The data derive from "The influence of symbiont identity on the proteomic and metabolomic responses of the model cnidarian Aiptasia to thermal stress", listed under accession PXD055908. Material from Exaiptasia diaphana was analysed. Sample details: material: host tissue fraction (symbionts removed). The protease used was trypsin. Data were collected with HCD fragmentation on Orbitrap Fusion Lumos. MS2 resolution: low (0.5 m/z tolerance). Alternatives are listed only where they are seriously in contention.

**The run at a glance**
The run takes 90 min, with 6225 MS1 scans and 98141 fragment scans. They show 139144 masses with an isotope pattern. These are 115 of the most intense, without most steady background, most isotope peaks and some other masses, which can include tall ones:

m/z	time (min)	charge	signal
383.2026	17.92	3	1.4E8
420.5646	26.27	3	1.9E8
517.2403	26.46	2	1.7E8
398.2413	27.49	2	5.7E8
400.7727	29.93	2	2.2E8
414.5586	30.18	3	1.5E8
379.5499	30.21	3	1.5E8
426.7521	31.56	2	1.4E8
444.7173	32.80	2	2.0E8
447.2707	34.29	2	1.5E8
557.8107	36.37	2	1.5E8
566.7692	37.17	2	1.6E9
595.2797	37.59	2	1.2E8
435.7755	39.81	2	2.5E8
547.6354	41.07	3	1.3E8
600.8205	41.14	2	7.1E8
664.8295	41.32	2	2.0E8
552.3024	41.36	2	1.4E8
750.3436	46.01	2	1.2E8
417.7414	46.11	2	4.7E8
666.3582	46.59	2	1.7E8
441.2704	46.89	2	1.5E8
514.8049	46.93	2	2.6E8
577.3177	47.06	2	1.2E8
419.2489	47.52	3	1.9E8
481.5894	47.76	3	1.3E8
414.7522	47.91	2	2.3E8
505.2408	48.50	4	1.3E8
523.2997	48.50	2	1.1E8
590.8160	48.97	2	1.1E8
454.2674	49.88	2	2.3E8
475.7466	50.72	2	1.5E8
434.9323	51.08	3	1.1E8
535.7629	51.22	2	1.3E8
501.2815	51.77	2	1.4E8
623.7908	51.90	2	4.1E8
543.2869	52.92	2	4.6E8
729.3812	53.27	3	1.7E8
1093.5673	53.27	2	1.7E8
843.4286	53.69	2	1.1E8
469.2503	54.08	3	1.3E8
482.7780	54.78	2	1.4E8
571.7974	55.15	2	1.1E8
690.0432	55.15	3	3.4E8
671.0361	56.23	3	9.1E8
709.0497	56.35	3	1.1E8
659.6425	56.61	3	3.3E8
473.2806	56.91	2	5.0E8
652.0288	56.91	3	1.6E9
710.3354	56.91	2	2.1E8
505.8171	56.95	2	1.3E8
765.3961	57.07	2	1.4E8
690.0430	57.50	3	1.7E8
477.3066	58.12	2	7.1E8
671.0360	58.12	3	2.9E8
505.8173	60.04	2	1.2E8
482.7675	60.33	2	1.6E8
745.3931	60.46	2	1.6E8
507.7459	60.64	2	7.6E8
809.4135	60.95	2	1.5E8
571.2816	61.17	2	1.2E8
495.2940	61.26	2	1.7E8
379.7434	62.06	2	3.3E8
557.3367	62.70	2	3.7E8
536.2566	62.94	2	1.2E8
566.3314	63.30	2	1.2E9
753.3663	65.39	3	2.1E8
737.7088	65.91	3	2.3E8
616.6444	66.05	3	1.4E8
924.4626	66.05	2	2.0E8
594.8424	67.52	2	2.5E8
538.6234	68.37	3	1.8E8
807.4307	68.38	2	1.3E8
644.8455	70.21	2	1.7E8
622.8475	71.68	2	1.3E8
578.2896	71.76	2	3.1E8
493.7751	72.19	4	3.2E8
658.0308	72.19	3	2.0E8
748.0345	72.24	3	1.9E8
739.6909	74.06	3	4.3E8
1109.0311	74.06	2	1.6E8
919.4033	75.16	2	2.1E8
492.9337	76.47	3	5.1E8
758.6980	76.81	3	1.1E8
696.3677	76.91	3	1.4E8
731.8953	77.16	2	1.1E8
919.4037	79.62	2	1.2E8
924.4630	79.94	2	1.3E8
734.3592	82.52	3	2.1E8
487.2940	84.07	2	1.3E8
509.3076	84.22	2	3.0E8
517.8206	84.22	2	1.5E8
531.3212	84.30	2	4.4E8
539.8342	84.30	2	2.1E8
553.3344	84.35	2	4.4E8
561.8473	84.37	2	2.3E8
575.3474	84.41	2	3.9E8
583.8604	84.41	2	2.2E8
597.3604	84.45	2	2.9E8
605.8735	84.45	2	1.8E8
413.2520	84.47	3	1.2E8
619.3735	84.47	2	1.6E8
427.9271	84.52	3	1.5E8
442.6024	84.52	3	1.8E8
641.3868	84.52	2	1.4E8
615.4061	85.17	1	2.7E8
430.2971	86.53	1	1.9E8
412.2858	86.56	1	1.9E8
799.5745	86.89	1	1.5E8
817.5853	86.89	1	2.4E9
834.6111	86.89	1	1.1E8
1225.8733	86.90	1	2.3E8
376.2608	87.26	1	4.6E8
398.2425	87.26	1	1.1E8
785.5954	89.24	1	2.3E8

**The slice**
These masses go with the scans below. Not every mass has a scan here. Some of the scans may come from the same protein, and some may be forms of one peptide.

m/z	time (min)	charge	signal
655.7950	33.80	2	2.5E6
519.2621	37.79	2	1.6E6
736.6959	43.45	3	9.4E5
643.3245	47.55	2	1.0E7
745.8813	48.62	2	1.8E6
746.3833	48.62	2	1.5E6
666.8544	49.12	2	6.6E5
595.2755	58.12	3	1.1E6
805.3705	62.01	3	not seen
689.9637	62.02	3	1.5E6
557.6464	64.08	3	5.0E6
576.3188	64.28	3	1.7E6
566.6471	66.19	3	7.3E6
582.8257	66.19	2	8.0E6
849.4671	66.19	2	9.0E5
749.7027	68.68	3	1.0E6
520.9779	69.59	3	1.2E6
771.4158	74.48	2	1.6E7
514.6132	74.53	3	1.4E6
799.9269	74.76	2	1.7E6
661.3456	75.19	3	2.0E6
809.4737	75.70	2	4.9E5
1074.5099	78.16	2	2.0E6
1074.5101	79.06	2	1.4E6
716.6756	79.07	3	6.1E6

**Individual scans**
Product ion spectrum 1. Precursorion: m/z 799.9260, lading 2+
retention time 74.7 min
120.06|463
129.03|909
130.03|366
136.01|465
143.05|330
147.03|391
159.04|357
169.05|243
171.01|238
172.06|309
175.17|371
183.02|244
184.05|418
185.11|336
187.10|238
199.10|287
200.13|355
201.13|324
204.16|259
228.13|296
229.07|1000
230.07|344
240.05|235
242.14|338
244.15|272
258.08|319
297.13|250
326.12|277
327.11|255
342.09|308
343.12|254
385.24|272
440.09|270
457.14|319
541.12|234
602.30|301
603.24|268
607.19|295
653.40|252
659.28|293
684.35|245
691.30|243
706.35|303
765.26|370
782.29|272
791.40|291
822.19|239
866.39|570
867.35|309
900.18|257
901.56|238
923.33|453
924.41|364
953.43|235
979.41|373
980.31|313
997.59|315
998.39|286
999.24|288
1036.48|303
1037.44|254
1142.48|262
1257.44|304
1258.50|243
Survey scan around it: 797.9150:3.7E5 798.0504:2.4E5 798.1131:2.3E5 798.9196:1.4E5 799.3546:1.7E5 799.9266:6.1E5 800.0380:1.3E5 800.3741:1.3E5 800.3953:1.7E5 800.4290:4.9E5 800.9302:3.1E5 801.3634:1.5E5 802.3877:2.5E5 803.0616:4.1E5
Explained peaks: 129.03 -> y1-H2O, 136.01 -> imm(Y), 147.03 -> y1, 229.07 -> b2, 242.14 -> y2-H2O, 342.09 -> b3, 440.09 -> b4-NH3, 457.14 -> b4, 602.30 -> y5, 765.26 -> y6, 866.39 -> y7, 867.35 -> y7 13C, 979.41 -> y8 or b8-H2O, 1142.48 -> y9, 1257.44 -> y10, 1258.50 -> y10 13C
Matches:
#1 (+57.02)-GNIDYITYTQILK, 50%
Protein: EF-hand domain-containing protein (A0A913XN05), if the peptide is right

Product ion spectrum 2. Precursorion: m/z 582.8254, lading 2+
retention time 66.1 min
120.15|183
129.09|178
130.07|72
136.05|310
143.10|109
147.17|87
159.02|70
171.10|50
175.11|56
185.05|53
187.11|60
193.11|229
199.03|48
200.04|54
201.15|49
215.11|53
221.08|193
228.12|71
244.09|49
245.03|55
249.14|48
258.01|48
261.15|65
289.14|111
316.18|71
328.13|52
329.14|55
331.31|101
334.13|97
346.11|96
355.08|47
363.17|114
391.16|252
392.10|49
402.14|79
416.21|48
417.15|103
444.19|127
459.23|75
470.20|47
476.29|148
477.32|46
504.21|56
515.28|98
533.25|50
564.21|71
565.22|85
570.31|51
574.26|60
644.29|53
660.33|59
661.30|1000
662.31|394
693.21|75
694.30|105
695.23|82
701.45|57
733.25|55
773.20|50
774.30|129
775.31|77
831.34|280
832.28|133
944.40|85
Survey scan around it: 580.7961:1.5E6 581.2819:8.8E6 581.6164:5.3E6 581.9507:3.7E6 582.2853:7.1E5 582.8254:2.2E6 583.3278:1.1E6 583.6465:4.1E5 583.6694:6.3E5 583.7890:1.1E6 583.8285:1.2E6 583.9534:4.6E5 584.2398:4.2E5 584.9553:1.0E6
Explained peaks: 120.15 -> imm(F), 129.09 -> y1-H2O, 136.05 -> imm(Y), 147.17 -> y1, 193.11 -> a2, 200.04 -> y2-H2O, 221.08 -> b2, 316.18 -> b3-H2O, 328.13 -> y3-H2O, 329.14 -> y3-NH3, 331.31 -> y6²⁺, 334.13 -> b3, 346.11 -> y3, 363.17 -> a4, 391.16 -> b4, 392.10 -> b4 13C, 416.21 -> y8²⁺, 417.15 -> y4, 504.21 -> b5, 564.21 -> y5, 644.29 -> y6-NH3, 661.30 -> y6, 662.31 -> y6 13C, 774.30 -> y7, 775.31 -> y7 13C, 831.34 -> y8, 832.28 -> y8 13C, 944.40 -> y9
Matches:
#1 GYLGIPFAQAK, 99%
Protein: Carboxylesterase type B domain-containing protein (A0A913XMN0)

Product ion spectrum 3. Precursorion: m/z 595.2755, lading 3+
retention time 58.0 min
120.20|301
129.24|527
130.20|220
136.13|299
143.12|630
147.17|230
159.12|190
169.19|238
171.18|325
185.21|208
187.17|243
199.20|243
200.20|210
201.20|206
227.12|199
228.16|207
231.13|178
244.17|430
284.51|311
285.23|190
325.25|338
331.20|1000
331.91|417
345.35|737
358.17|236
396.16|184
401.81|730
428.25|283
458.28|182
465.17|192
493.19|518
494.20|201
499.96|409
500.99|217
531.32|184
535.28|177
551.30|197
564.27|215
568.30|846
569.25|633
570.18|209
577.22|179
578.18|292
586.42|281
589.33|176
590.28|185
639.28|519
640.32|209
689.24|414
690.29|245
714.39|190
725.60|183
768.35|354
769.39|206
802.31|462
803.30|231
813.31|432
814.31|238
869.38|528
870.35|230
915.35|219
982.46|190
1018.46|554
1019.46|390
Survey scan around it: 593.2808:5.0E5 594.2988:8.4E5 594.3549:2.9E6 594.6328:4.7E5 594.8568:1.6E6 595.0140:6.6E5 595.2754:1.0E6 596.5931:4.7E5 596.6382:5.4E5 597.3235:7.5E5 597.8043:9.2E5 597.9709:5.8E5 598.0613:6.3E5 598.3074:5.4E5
Explained peaks: 120.20 -> imm(F), 143.12 -> a2, 171.18 -> b2, 285.23 -> y4²⁺, 493.19 -> y8²⁺, 551.30 -> y4-H2O, 589.33 -> parent-H2O³⁺, 813.31 -> y6, 814.31 -> y6 13C
Matches:
#1 LGVADVDEGDPFPC(+57.02)HR, 65%
Protein: Arachidonate 5-lipoxygenase-like (A0A913YVD8), if the peptide is right

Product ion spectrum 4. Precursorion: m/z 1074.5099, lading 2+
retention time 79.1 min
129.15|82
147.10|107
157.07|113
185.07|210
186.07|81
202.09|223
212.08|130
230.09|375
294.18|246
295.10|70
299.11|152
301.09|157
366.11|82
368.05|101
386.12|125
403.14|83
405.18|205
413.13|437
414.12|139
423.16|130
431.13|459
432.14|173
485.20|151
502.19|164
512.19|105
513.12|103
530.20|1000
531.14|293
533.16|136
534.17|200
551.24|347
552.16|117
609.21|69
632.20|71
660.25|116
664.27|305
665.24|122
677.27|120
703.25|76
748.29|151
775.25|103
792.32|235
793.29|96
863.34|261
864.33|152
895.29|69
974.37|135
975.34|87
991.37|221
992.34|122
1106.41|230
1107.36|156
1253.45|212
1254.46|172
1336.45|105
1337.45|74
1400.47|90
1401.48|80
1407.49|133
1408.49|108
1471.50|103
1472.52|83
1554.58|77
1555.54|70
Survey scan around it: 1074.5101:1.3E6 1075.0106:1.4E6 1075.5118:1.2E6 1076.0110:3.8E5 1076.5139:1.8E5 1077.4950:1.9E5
Explained peaks: 147.10 -> y1, 202.09 -> a2, 212.08 -> b2-H2O, 230.09 -> b2, 294.18 -> y2, 299.11 -> b3-H2O, 403.14 -> a4, 405.18 -> y3-H2O, 413.13 -> b4-H2O, 423.16 -> y3, 431.13 -> b4, 432.14 -> b4 13C, 502.19 -> a5, 512.19 -> b5-H2O, 530.20 -> b5, 531.14 -> b5 13C, 533.16 -> y4-H2O, 534.17 -> y4-NH3, 551.24 -> y4, 552.16 -> y4 13C, 660.25 -> b6-NH3, 664.27 -> y5, 665.24 -> y5 13C, 677.27 -> b6, 748.29 -> b7, 775.25 -> y6-NH3, 792.32 -> y6, 793.29 -> y6 13C, 863.34 -> y7, 864.33 -> y7 13C, 895.29 -> b8, 974.37 -> y8-NH3, 975.34 -> y8-NH3 13C, 991.37 -> y8, 992.34 -> y8 13C, 1106.41 -> y9, 1107.36 -> y9 13C, 1253.45 -> y10, 1254.46 -> y10 13C, 1400.47 -> y11, 1401.48 -> y11 13C, 1471.50 -> y12, 1472.52 -> y12 13C
Matches:
#1 (+57.02)-ATSNVFAM(+15.99)FDQAQIQEFK, 85%
Protein: EF-hand domain-containing protein (A0A913XN05)

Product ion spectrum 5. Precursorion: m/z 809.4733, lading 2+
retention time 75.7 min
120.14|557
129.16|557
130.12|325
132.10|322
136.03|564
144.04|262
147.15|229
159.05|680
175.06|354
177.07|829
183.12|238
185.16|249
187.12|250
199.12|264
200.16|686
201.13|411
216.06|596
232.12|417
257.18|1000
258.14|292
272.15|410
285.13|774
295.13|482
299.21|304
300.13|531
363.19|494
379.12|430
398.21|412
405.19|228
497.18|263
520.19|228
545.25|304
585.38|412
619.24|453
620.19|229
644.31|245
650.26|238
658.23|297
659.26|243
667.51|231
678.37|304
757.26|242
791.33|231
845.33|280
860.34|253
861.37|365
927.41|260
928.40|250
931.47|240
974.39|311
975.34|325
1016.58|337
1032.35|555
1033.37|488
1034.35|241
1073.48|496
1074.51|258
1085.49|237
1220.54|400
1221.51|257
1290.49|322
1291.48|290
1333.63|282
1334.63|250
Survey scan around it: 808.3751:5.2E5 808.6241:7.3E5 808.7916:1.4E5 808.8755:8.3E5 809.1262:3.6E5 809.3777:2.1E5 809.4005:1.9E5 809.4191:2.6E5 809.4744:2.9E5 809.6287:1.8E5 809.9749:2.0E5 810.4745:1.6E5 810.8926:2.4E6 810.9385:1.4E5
Explained peaks: 120.14 -> imm(F), 129.16 -> y1-H2O, 144.04 -> a1, 147.15 -> y1, 257.18 -> a2, 285.13 -> b2, 398.21 -> b3, 545.25 -> b4, 619.24 -> y5, 620.19 -> y5 13C, 644.31 -> b5, 667.51 -> y11²⁺, 757.26 -> b6, 861.37 -> y7, 974.39 -> y8, 1073.48 -> y9, 1074.51 -> y9 13C, 1220.54 -> y10, 1221.51 -> y10 13C, 1333.63 -> y11, 1334.63 -> y11 13C
Matches:
#1 (+57.02)-NILFVINKPEVFK, 70%
Protein: NAC-A/B domain-containing protein (A0A913XP15), if the peptide is right

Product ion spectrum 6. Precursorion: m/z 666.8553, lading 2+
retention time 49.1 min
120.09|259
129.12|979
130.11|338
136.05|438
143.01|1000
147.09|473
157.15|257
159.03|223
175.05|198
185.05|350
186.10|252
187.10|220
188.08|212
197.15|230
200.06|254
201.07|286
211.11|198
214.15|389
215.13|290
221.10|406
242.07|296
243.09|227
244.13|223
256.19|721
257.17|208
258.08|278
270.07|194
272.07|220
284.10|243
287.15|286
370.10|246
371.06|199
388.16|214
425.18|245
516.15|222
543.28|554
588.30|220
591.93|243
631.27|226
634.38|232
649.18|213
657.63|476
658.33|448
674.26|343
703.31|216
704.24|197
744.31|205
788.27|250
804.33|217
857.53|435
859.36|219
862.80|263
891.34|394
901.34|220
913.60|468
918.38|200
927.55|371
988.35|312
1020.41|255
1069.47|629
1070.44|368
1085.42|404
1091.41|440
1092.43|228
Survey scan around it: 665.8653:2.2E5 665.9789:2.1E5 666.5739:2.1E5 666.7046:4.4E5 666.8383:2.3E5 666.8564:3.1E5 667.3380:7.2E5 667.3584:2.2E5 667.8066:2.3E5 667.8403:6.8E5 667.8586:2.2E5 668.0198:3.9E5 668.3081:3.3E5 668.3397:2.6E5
Explained peaks: 147.09 -> y1, 214.15 -> a2, 242.07 -> b2, 425.18 -> b4-NH3, 657.63 -> parent-H2O²⁺, 703.31 -> y6, 804.33 -> y7, 891.34 -> y8, 1020.41 -> y9, 1085.42 -> b10, 1091.41 -> y10, 1092.43 -> y10 13C
Matches:
#1 QLAESTVENLTK, 85%
Protein: ENTH domain-containing protein (A0A913XSK9)

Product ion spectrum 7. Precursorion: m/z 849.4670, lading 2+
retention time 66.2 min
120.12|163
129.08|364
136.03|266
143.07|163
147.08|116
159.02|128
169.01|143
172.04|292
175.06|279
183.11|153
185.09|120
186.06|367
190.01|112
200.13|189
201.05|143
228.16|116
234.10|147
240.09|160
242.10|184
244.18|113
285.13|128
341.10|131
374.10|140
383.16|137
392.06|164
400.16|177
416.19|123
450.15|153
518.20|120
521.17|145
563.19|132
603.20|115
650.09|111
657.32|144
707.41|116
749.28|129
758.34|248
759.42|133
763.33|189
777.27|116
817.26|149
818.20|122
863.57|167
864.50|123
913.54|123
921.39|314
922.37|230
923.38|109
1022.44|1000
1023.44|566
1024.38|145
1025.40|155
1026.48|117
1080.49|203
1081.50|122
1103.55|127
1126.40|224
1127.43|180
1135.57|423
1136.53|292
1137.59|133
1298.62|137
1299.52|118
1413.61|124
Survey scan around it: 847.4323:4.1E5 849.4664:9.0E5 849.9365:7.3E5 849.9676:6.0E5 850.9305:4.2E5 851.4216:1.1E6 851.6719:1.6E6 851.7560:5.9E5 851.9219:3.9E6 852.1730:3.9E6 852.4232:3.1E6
Explained peaks: 136.03 -> imm(Y), 172.04 -> b2, 175.06 -> y1, 285.13 -> b3 or y2-H2O, 383.16 -> b4-NH3, 400.16 -> b4, 416.19 -> y3, 563.19 -> b5, 650.09 -> y10²⁺, 657.32 -> y5, 707.41 -> y11²⁺, 758.34 -> y6, 759.42 -> y6 13C, 777.27 -> b7, 921.39 -> y7, 1022.44 -> y8, 1023.44 -> y8 13C, 1135.57 -> y9, 1136.53 -> y9 13C, 1298.62 -> y10, 1299.52 -> y10 13C, 1413.61 -> y11
Matches:
#1 GNIDYITYTQILKR, 99%
Protein: EF-hand domain-containing protein (A0A913XN05)

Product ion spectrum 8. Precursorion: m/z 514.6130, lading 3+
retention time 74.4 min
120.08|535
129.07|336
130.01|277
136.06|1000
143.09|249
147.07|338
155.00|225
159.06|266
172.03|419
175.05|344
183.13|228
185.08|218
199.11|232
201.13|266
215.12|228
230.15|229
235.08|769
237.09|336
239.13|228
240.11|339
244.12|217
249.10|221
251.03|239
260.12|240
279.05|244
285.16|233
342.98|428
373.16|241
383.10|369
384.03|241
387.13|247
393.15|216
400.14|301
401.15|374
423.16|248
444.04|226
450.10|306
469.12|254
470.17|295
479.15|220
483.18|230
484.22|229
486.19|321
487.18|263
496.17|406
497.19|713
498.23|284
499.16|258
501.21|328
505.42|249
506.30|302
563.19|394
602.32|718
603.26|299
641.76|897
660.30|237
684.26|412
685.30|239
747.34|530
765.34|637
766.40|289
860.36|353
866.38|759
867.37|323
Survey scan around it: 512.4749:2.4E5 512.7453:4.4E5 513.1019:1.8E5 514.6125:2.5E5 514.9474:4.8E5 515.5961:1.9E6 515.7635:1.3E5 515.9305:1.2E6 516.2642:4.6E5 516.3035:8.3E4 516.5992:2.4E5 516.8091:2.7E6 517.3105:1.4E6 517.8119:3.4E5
Compared with scan 7, the neutral mass is about 156.10 Da lighter. Shared peaks include scan 7's b2, b4 and b5. Moved by the same mass: scan 7's y3 to 260.12 (y2 here), y5 to 501.21 (y4 here), y6 to 602.32 (y5 here), y7 to 765.34 (y6 here), y8 to 866.38 (y7 here).
Explained peaks: 129.07 -> y1-H2O, 136.06 -> imm(Y), 147.07 -> y1, 155.00 -> b2-NH3, 172.03 -> b2, 260.12 -> y2, 285.16 -> b3, 373.16 -> y3, 383.10 -> y6²⁺ or b4-NH3, 400.14 -> b4, 501.21 -> y4, 563.19 -> b5, 602.32 -> y5, 603.26 -> y5 13C, 641.76 -> b11²⁺, 765.34 -> y6, 766.40 -> y6 13C, 866.38 -> y7, 867.37 -> y7 13C
Matches:
#1 GNIDYITYTQILK, 99%
Protein: EF-hand domain-containing protein (A0A913XN05)

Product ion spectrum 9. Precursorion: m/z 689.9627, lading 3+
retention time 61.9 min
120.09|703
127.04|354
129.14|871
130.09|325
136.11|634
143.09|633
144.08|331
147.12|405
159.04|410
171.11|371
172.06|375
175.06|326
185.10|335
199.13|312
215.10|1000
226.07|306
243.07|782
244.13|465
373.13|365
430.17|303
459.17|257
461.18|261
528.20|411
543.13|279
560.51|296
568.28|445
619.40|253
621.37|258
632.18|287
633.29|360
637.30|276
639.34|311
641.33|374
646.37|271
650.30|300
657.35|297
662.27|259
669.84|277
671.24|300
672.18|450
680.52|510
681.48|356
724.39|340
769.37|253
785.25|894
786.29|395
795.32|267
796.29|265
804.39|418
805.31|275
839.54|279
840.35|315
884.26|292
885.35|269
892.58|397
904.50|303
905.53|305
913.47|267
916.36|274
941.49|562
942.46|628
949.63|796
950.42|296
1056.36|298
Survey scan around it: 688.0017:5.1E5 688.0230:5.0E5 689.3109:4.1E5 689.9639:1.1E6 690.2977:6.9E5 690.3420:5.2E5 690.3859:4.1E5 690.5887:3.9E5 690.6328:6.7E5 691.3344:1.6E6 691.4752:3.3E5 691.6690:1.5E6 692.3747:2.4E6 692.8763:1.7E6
Explained peaks: 120.09 -> imm(F), 129.14 -> y1-H2O, 147.12 -> y1, 172.06 -> b1, 215.10 -> a2, 243.07 -> b2, 461.18 -> b4, 528.20 -> y4, 560.51 -> y15³⁺, 621.37 -> b5, 633.29 -> b11-H2O²⁺ or y17³⁺, 641.33 -> y5, 671.24 -> b12²⁺, 724.39 -> y13²⁺, 785.25 -> y7, 786.29 -> y7 13C, 795.32 -> y14-H2O²⁺, 804.39 -> y14²⁺, 839.54 -> b15²⁺, 840.35 -> y15²⁺, 913.47 -> y16²⁺, 941.49 -> y9, 1056.36 -> y10
Matches:
#1 (+57.02)-NAFAC(+57.02)FDEDGVGSIHEDK, 90%
Protein: EF-hand domain-containing protein (A0A913XN05)

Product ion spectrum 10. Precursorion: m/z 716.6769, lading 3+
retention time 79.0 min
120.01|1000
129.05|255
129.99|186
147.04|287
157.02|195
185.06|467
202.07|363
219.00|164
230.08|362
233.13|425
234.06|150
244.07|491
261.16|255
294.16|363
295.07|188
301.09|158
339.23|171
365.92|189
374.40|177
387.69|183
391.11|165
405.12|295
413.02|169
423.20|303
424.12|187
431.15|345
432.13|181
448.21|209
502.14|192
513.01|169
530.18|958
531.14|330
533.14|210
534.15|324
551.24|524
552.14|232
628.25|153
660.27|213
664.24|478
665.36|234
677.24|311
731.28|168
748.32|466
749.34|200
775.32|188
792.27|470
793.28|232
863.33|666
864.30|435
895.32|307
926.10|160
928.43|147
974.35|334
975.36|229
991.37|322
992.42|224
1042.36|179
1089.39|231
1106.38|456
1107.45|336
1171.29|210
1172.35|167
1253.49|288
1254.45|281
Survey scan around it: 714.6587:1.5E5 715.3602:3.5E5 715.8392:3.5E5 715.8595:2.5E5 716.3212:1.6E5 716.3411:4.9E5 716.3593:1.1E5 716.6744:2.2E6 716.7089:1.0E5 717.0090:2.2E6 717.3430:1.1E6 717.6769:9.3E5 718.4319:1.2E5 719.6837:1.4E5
Explained peaks: 120.01 -> imm(F), 129.05 -> b1 or y1-H2O, 147.04 -> y1, 202.07 -> a2, 230.08 -> b2, 294.16 -> y2, 339.23 -> b6²⁺, 405.12 -> y3-H2O, 413.02 -> b4-H2O, 423.20 -> y3, 431.15 -> b4, 502.14 -> a5, 530.18 -> b5, 531.14 -> b5 13C, 534.15 -> y4-NH3, 551.24 -> y4, 552.14 -> y4 13C, 660.27 -> b6-NH3, 664.24 -> y5, 665.36 -> y5 13C, 677.24 -> b6, 731.28 -> b7-NH3, 748.32 -> b7, 749.34 -> b7 13C, 775.32 -> y6-NH3, 792.27 -> y6, 793.28 -> y6 13C, 863.33 -> y7 or b15²⁺, 895.32 -> b8, 991.37 -> y8, 992.42 -> y8 13C, 1042.36 -> b9, 1106.38 -> y9, 1107.45 -> y9 13C, 1253.49 -> y10, 1254.45 -> y10 13C
Matches:
#1 (+57.02)-ATSNVFAM(+15.99)FDQAQIQEFK, 35%
Protein: EF-hand domain-containing protein (A0A913XN05), if the peptide is right

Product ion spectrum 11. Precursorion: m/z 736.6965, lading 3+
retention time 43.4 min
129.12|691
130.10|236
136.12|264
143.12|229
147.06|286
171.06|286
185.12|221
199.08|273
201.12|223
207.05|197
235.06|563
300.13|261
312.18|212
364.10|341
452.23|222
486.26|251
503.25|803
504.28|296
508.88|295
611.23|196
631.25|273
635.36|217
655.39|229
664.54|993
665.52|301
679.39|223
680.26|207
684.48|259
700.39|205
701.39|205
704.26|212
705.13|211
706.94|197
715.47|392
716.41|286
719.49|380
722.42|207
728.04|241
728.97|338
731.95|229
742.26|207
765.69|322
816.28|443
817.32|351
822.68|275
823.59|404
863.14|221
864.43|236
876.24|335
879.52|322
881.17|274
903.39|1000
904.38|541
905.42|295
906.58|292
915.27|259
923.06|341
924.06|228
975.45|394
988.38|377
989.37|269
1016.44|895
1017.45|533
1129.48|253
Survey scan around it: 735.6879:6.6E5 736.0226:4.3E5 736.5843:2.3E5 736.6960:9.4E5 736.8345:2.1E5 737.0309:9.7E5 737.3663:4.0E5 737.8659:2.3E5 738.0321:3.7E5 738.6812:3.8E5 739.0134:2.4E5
Explained peaks: 129.12 -> y1-H2O, 147.06 -> y1, 207.05 -> a2, 235.06 -> b2, 364.10 -> b3, 452.23 -> y9²⁺, 503.25 -> y5, 504.28 -> y5 13C, 508.88 -> y10²⁺, 631.25 -> y6, 655.39 -> y13-H2O²⁺, 664.54 -> y13²⁺, 765.69 -> y15²⁺, 816.28 -> y8, 879.52 -> y17²⁺, 881.17 -> b8, 903.39 -> y9, 904.38 -> y9 13C, 923.06 -> y18²⁺, 1016.44 -> y10, 1017.45 -> y10 13C, 1129.48 -> y11
Matches:
#1 M(+15.99)SESLDSDPTIISGQKPGTTK, 99%
Protein: Ras-related protein Rab-3 (A0A913XWJ1)

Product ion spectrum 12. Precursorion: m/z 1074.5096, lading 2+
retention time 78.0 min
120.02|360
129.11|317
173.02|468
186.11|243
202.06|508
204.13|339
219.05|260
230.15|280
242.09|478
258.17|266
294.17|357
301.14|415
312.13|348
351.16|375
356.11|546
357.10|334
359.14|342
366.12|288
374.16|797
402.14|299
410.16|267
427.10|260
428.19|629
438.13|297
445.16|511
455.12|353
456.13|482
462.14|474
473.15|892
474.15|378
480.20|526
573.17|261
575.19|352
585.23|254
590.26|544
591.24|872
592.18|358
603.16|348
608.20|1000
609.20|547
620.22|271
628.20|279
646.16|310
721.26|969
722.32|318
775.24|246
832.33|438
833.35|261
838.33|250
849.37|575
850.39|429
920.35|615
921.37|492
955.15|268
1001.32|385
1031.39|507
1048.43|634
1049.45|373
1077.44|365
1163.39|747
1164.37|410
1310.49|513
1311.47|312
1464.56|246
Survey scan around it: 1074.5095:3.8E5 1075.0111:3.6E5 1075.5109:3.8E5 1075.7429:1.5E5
Explained peaks: 120.02 -> imm(F), 173.02 -> b2, 242.09 -> b3-H2O, 294.17 -> y2, 356.11 -> b4-H2O, 374.16 -> b4, 445.16 -> a5, 455.12 -> b5-H2O, 456.13 -> b5-NH3, 473.15 -> b5, 474.15 -> b5 13C, 480.20 -> y3, 573.17 -> y9-H2O²⁺, 603.16 -> b6-NH3, 608.20 -> y4, 620.22 -> b6, 721.26 -> y5, 722.32 -> y5 13C, 838.33 -> b8, 849.37 -> y6, 920.35 -> y7, 1048.43 -> y8, 1049.45 -> y8 13C, 1163.39 -> y9, 1164.37 -> y9 13C, 1310.49 -> y10, 1311.47 -> y10 13C
Matches:
#1 ATSNVFAM(+15.99)FDQAQIQE(+57.02)FK, 65%
#2 ATSNVFAM(+15.99)FDQAQIQEFK(+57.02), 5%
Localization is not certain.
Protein: EF-hand domain-containing protein (A0A913XN05), if the peptide is right

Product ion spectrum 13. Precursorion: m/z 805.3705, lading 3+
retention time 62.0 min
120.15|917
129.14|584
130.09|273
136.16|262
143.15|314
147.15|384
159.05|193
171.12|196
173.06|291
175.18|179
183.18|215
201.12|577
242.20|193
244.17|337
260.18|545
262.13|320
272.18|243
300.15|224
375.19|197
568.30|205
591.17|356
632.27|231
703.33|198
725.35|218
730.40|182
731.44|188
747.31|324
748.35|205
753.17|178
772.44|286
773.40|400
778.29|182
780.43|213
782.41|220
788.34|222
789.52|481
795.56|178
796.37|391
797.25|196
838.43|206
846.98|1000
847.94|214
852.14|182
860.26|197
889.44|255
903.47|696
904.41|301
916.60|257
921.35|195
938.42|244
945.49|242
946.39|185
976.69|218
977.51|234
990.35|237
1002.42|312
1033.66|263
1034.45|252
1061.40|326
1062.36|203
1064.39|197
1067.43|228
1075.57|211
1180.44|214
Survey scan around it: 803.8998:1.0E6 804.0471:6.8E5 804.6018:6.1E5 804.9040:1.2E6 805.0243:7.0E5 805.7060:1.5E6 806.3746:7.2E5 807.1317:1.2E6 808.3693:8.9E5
Explained peaks: 120.15 -> imm(F), 129.14 -> y1-H2O, 147.15 -> y1, 173.06 -> a2, 201.12 -> b2, 242.20 -> y2-H2O, 260.18 -> y2, 375.19 -> y3, 591.17 -> b5-H2O, 632.27 -> y5, 725.35 -> y12²⁺, 730.40 -> y6-NH3, 747.31 -> y6, 748.35 -> y6 13C, 778.29 -> b13²⁺, 789.52 -> y13²⁺, 846.98 -> y14²⁺, 860.26 -> y7, 903.47 -> y15²⁺, 1061.40 -> b9-H2O, 1062.36 -> b9-H2O 13C, 1064.39 -> y9
Matches:
#1 EAFNM(+15.99)IDQNRDGFIDQEDLK, 99%
Protein: EF-hand domain-containing protein (A0A913XN05)

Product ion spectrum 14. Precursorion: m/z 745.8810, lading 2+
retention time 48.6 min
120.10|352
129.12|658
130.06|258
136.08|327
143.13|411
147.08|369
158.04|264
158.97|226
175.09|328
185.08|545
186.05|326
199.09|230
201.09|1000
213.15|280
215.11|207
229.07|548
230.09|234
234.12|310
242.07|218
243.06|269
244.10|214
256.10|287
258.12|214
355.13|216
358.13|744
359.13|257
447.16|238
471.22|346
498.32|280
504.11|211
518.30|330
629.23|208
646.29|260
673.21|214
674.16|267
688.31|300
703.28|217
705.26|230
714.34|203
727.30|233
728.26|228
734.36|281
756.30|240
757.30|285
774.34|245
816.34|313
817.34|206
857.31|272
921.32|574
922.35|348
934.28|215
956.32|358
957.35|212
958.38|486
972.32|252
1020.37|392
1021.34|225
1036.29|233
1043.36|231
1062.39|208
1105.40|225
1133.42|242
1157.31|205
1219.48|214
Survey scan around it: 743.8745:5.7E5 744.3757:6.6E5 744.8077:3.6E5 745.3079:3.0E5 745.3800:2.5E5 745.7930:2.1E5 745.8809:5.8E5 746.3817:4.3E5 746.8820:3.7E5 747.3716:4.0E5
Explained peaks: 129.12 -> y1-H2O, 147.08 -> y1, 201.09 -> a2, 229.07 -> b2, 234.12 -> y2, 358.13 -> b3, 359.13 -> b3 13C, 447.16 -> y4, 471.22 -> b4, 518.30 -> y5, 646.29 -> y6, 688.31 -> y12²⁺, 774.34 -> y7, 921.32 -> y8, 922.35 -> y8 13C, 1020.37 -> y9, 1021.34 -> y9 13C, 1133.42 -> y10
Matches:
#1 DIELVM(+15.99)QQANVSK, 99%
Protein: NAC-A/B domain-containing protein (A0A913XP15)

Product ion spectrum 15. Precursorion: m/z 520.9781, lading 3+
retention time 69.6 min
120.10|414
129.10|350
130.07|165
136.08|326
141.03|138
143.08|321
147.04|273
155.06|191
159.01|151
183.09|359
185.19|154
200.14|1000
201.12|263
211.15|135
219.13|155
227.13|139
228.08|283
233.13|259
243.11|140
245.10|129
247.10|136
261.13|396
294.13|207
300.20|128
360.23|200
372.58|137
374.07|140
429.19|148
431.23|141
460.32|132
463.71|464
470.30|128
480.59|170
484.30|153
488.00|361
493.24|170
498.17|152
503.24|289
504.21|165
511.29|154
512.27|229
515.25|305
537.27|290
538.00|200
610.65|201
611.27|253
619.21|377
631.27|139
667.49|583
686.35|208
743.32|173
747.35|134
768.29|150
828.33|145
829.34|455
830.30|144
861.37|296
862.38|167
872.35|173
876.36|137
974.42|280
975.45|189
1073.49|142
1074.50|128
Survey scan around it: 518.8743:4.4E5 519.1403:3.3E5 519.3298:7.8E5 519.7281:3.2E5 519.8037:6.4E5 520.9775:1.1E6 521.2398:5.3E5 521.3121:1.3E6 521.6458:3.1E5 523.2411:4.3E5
Explained peaks: 120.10 -> imm(F), 147.04 -> y1, 200.14 -> a2, 228.08 -> b2, 294.13 -> y2, 374.07 -> y6²⁺, 431.23 -> y7²⁺, 488.00 -> y8²⁺, 511.29 -> b9-H2O²⁺, 515.25 -> parent-H2O³⁺, 537.27 -> y9²⁺, 611.27 -> y10²⁺, 619.21 -> y5, 667.49 -> y11²⁺, 747.35 -> y6, 861.37 -> y7, 862.38 -> y7 13C, 974.42 -> y8, 975.45 -> y8 13C, 1073.49 -> y9
Matches:
#1 NILFVINKPEVFK, 99%
Protein: NAC-A/B domain-containing protein (A0A913XP15)

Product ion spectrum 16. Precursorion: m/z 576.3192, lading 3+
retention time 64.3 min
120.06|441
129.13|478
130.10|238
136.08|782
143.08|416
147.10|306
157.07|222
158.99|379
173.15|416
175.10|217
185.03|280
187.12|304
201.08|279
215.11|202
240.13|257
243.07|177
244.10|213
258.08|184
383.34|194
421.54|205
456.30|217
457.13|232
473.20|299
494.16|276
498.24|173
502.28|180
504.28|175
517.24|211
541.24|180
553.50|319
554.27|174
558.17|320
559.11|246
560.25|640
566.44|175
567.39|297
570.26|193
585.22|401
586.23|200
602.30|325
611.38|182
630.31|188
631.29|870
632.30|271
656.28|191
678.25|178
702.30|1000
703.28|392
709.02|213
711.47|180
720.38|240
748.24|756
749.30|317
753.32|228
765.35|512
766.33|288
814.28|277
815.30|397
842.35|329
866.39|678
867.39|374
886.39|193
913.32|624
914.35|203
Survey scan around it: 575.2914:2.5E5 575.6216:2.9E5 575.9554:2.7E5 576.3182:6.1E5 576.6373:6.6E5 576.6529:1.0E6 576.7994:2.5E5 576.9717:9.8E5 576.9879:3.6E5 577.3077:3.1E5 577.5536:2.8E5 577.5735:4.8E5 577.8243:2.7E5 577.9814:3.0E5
Explained peaks: 136.08 -> imm(Y), 147.10 -> y1, 187.12 -> y3²⁺, 215.11 -> a2, 243.07 -> b2, 383.34 -> y6²⁺, 570.26 -> parent-H2O³⁺, 585.22 -> b5, 586.23 -> b5 13C, 602.30 -> y5, 678.25 -> b11²⁺, 748.24 -> b6, 749.30 -> b6 13C, 765.35 -> y6, 766.33 -> y6 13C, 866.39 -> y7, 867.39 -> y7 13C
Matches:
#1 (+57.02)-KGNIDYITYTQILK, 45%
#2 KGNID(+57.02)YITYTQILK, 20%
Localization is not certain.
Protein: EF-hand domain-containing protein (A0A913XN05), if the peptide is right

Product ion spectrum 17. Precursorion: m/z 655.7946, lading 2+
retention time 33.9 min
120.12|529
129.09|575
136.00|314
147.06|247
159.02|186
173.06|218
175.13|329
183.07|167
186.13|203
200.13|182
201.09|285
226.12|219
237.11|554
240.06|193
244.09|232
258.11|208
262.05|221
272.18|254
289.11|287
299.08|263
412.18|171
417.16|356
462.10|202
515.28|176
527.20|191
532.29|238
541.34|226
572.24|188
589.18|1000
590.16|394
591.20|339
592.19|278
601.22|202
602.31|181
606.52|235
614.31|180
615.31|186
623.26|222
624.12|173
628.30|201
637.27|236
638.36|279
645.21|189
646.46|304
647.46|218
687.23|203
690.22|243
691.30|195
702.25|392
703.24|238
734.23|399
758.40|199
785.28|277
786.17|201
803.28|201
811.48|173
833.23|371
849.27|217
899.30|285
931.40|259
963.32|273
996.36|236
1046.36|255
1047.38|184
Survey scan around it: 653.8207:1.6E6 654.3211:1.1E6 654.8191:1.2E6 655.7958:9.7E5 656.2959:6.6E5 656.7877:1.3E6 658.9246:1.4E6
Explained peaks: 120.12 -> imm(F), 173.06 -> a2, 175.13 -> y1, 183.07 -> b2-H2O, 201.09 -> b2, 289.11 -> y2, 417.16 -> y3, 462.10 -> b4, 589.18 -> y4, 590.16 -> y4 13C, 646.46 -> parent-H2O²⁺, 702.25 -> y5, 849.27 -> y6, 963.32 -> y7
Matches:
#1 EAFNM(+15.99)ID(+57.02)QNR, 75%
Protein: EF-hand domain-containing protein (A0A913XN05), if the peptide is right

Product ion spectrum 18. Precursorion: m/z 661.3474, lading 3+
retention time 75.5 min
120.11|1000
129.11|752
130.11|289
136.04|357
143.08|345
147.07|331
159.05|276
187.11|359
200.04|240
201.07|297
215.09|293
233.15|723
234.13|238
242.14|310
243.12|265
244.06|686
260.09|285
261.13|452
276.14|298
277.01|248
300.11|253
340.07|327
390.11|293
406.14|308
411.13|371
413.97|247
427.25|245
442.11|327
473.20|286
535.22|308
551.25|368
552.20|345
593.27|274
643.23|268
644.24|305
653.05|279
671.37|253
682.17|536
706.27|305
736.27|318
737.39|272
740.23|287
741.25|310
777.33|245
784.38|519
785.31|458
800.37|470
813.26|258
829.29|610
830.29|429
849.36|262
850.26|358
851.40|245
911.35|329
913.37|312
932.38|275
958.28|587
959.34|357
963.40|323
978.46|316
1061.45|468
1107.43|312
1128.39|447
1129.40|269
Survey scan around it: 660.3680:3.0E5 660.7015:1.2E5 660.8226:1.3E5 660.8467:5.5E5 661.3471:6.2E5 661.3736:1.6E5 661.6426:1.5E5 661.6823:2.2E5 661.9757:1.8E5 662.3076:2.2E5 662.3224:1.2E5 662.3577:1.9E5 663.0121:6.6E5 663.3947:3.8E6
Explained peaks: 120.11 -> imm(F), 147.07 -> y1, 200.04 -> y2-H2O, 201.07 -> y2-NH3, 406.14 -> y4, 427.25 -> b4, 535.22 -> y5, 682.17 -> y6, 741.25 -> b7, 829.29 -> y7, 911.35 -> b9, 958.28 -> y8, 959.34 -> y8 13C, 963.40 -> y17²⁺, 1128.39 -> y10, 1129.40 -> y10 13C
Matches:
#1 GKQLADQLGLEFFETSAK, 99%
Protein: Ras-related protein Rab-3 (A0A913XWJ1)

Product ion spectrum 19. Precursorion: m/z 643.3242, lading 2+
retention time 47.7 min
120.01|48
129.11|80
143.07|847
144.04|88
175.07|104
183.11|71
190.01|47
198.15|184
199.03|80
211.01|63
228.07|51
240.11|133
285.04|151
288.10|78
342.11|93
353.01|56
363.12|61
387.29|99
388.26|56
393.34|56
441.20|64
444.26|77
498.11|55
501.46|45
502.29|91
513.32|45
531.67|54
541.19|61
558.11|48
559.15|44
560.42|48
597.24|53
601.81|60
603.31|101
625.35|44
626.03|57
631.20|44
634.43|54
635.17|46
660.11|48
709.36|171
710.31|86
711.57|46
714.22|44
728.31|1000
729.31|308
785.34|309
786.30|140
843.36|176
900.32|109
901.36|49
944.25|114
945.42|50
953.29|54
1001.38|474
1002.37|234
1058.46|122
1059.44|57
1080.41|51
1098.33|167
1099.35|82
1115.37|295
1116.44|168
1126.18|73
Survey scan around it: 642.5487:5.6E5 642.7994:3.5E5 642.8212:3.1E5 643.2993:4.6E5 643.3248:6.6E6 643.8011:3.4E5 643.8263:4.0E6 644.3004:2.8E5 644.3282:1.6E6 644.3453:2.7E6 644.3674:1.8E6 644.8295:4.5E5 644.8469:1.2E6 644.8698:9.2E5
Explained peaks: 143.07 -> a1, 175.07 -> y1, 285.04 -> b2, 288.10 -> y2, 342.11 -> b3, 387.29 -> y3, 502.29 -> y4, 541.19 -> b5-NH3, 631.20 -> y5, 634.43 -> parent-H2O²⁺, 728.31 -> y6, 729.31 -> y6 13C, 843.36 -> y7, 944.25 -> y8, 945.42 -> y8 13C, 1001.38 -> y9, 1002.37 -> y9 13C, 1115.37 -> y10, 1116.44 -> y10 13C
Matches:
#1 (+57.02)-LNGTDPEDVIR, 70%
Protein: EF-hand domain-containing protein (A0A913XN05), if the peptide is right

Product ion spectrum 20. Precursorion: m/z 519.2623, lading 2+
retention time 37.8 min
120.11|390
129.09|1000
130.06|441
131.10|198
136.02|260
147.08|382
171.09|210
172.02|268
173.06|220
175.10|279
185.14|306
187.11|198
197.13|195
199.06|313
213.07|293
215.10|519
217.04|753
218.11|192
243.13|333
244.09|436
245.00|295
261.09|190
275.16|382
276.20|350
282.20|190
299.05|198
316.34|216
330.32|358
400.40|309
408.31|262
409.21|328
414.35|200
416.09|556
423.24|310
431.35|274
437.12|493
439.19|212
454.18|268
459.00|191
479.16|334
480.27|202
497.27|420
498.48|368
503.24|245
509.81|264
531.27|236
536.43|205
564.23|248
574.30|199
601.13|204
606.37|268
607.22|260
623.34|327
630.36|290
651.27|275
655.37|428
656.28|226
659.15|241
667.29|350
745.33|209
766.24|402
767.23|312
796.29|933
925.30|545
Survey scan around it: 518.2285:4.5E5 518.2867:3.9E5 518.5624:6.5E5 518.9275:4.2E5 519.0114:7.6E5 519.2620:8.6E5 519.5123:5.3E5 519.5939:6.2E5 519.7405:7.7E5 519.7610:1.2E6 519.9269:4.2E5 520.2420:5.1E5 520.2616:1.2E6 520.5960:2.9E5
Explained peaks: -
Matches: unidentified

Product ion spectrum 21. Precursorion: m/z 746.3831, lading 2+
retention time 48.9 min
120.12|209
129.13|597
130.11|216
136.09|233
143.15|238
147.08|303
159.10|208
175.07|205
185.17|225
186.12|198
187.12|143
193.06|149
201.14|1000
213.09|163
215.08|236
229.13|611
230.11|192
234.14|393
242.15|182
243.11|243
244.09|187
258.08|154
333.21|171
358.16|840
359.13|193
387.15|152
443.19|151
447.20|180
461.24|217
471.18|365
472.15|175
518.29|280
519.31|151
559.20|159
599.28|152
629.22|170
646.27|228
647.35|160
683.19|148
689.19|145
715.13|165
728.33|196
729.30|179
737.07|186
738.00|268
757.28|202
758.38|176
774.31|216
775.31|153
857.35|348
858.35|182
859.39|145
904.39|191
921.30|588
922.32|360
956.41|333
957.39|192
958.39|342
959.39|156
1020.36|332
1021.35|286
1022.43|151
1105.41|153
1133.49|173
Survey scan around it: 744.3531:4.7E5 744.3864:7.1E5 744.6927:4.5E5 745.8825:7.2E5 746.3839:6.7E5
Explained peaks: 129.13 -> y1-H2O, 147.08 -> y1, 201.14 -> a2, 229.13 -> b2, 234.14 -> y2, 333.21 -> y3, 358.16 -> b3, 359.13 -> b3 13C, 443.19 -> a4, 447.20 -> y4, 461.24 -> y8²⁺, 471.18 -> b4, 518.29 -> y5, 646.27 -> y6, 737.07 -> parent-H2O²⁺, 774.31 -> y7, 904.39 -> y8-NH3, 921.30 -> y8, 922.32 -> y8 13C, 956.41 -> b8-NH3, 957.39 -> b8-NH3 13C, 1020.36 -> y9, 1133.49 -> y10
Matches:
#1 DIELVM(+15.99)QQANVSK isolated at M+1, 99%
Protein: NAC-A/B domain-containing protein (A0A913XP15)

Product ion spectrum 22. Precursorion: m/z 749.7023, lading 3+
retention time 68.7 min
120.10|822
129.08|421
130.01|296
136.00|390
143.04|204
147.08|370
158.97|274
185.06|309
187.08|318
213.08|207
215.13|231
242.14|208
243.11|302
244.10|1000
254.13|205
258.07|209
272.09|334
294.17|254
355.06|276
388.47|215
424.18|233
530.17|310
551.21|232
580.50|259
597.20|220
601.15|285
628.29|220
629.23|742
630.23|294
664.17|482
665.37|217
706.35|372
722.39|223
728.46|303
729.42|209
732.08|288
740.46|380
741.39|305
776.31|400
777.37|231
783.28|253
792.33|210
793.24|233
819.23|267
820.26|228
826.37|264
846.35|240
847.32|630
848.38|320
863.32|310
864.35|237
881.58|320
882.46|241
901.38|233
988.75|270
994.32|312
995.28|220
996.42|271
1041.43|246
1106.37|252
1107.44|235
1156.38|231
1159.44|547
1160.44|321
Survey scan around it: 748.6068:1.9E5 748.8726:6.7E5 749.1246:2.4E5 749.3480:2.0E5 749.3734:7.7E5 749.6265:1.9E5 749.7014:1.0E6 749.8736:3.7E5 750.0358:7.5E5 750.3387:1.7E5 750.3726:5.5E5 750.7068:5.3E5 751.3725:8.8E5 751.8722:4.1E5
Relative to scan 4, the neutral mass is about 99.08 Da heavier. Recurring here: that scan's y1, y2, y4, y5, y6, y7 and y9. Moved by the same mass: scan 4's b4 to 530.17 (b5 here), b5 to 629.23 (b6 here), b6 to 776.31 (b7 here), b7 to 847.32 (b8 here), b8 to 994.32 (b9 here).
Explained peaks: 120.10 -> imm(F), 129.08 -> a1 or y1-H2O, 147.08 -> y1, 294.17 -> y2, 424.18 -> b8²⁺, 530.17 -> b5, 551.21 -> y4, 629.23 -> b6, 630.23 -> b6 13C, 664.17 -> y5, 728.46 -> b13²⁺, 776.31 -> b7, 777.37 -> b7 13C, 783.28 -> b14-H2O²⁺, 792.33 -> y6, 846.35 -> y7-NH3, 847.32 -> b8, 848.38 -> b8 13C, 863.32 -> y7, 994.32 -> b9, 995.28 -> b9 13C, 1106.37 -> y9
Matches:
#1 RATSNVFAM(+15.99)FDQAQIQEFK, 99%
Protein: EF-hand domain-containing protein (A0A913XN05)

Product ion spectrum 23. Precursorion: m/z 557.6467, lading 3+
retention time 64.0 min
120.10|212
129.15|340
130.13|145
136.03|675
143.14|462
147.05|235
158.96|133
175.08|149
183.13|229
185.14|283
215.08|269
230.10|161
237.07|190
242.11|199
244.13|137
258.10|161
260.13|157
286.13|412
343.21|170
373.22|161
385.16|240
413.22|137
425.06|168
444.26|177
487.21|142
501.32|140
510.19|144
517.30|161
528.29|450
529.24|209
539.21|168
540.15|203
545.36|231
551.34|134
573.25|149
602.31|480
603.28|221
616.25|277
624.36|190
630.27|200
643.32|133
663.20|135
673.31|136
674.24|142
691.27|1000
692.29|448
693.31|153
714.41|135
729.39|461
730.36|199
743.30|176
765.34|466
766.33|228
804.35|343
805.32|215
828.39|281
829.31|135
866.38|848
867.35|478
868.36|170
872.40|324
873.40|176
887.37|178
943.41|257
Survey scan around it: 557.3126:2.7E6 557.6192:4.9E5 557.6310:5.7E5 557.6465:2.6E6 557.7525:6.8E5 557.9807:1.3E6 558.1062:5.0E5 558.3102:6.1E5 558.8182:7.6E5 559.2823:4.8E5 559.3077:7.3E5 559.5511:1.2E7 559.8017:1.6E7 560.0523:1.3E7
Explained peaks: 136.03 -> imm(Y), 147.05 -> y1, 242.11 -> y2-H2O, 260.13 -> y2, 373.22 -> y3, 385.16 -> a4, 413.22 -> b4, 444.26 -> b8-H2O²⁺, 501.32 -> y4, 510.19 -> b5-H2O, 528.29 -> b5, 529.24 -> b5 13C, 551.34 -> parent-H2O³⁺, 602.31 -> y5, 603.28 -> y5 13C, 673.31 -> b6-H2O, 674.24 -> b6-NH3, 691.27 -> b6, 692.29 -> b6 13C, 743.30 -> y12²⁺, 765.34 -> y6, 766.33 -> y6 13C, 804.35 -> b7, 805.32 -> b7 13C, 866.38 -> y7, 867.35 -> y7 13C, 887.37 -> b8-H2O
Matches:
#1 KGNIDYITYTQILK isolated at M+1, 99%
Protein: EF-hand domain-containing protein (A0A913XN05)

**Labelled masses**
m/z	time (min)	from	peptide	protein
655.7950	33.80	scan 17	EAFNM(+15.99)ID(+57.02)QNR (uncertain)	EF-hand domain-containing protein (A0A913XN05), if the peptide is right
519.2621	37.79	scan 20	no label	-
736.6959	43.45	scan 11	M(+15.99)SESLDSDPTIISGQKPGTTK	Ras-related protein Rab-3 (A0A913XWJ1)
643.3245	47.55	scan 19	(+57.02)-LNGTDPEDVIR (uncertain)	EF-hand domain-containing protein (A0A913XN05), if the peptide is right
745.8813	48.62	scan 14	DIELVM(+15.99)QQANVSK	NAC-A/B domain-containing protein (A0A913XP15)
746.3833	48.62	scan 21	DIELVM(+15.99)QQANVSK isolated at M+1	NAC-A/B domain-containing protein (A0A913XP15)
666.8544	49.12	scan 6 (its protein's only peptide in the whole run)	QLAESTVENLTK	ENTH domain-containing protein (A0A913XSK9) (rests on one peptide)
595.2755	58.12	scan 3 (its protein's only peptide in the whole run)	LGVADVDEGDPFPC(+57.02)HR (uncertain)	Arachidonate 5-lipoxygenase-like (A0A913YVD8), if the peptide is right (rests on one peptide)
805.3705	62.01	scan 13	EAFNM(+15.99)IDQNRDGFIDQEDLK	EF-hand domain-containing protein (A0A913XN05)
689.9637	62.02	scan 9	(+57.02)-NAFAC(+57.02)FDEDGVGSIHEDK	EF-hand domain-containing protein (A0A913XN05)
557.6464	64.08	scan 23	KGNIDYITYTQILK isolated at M+1	EF-hand domain-containing protein (A0A913XN05)
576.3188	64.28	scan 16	(+57.02)-KGNIDYITYTQILK (only a guess)	EF-hand domain-containing protein (A0A913XN05), if the peptide is right
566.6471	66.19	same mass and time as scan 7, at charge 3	GNIDYITYTQILKR	EF-hand domain-containing protein (A0A913XN05)
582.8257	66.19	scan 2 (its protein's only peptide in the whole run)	GYLGIPFAQAK	Carboxylesterase type B domain-containing protein (A0A913XMN0) (rests on one peptide)
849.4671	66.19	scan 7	GNIDYITYTQILKR	EF-hand domain-containing protein (A0A913XN05)
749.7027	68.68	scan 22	RATSNVFAM(+15.99)FDQAQIQEFK	EF-hand domain-containing protein (A0A913XN05)
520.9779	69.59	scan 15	NILFVINKPEVFK	NAC-A/B domain-containing protein (A0A913XP15)
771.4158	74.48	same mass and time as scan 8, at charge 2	GNIDYITYTQILK	EF-hand domain-containing protein (A0A913XN05)
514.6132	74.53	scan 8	GNIDYITYTQILK	EF-hand domain-containing protein (A0A913XN05)
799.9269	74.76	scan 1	(+57.02)-GNIDYITYTQILK (uncertain)	EF-hand domain-containing protein (A0A913XN05), if the peptide is right
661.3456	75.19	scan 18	GKQLADQLGLEFFETSAK	Ras-related protein Rab-3 (A0A913XWJ1)
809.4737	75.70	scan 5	(+57.02)-NILFVINKPEVFK (uncertain)	NAC-A/B domain-containing protein (A0A913XP15), if the peptide is right
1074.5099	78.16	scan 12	ATSNVFAM(+15.99)FDQAQIQE(+57.02)FK (uncertain)	EF-hand domain-containing protein (A0A913XN05), if the peptide is right
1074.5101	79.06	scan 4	(+57.02)-ATSNVFAM(+15.99)FDQAQIQEFK	EF-hand domain-containing protein (A0A913XN05)
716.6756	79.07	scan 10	(+57.02)-ATSNVFAM(+15.99)FDQAQIQEFK (only a guess)	EF-hand domain-containing protein (A0A913XN05), if the peptide is right

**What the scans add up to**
- Scans 4, 7, 8, 9, 13, 22 and 23: 7 peptides of EF-hand domain-containing protein (A0A913XN05). These scans cover residues 17-55, 106-123 and 152-166 of its 179 residues. Scans 1, 10, 12, 16, 17 and 19 may belong here too.
- Scans 11 and 18: 2 peptides of Ras-related protein Rab-3 (A0A913XWJ1). These scans cover residues 149-166 and 186-206 of its 221 residues.
- Scans 14, 15 and 21: 2 peptides of NAC-A/B domain-containing protein (A0A913XP15). These scans cover residues 95-107 and 173-185 of its 208 residues. Scan 5 may belong here too.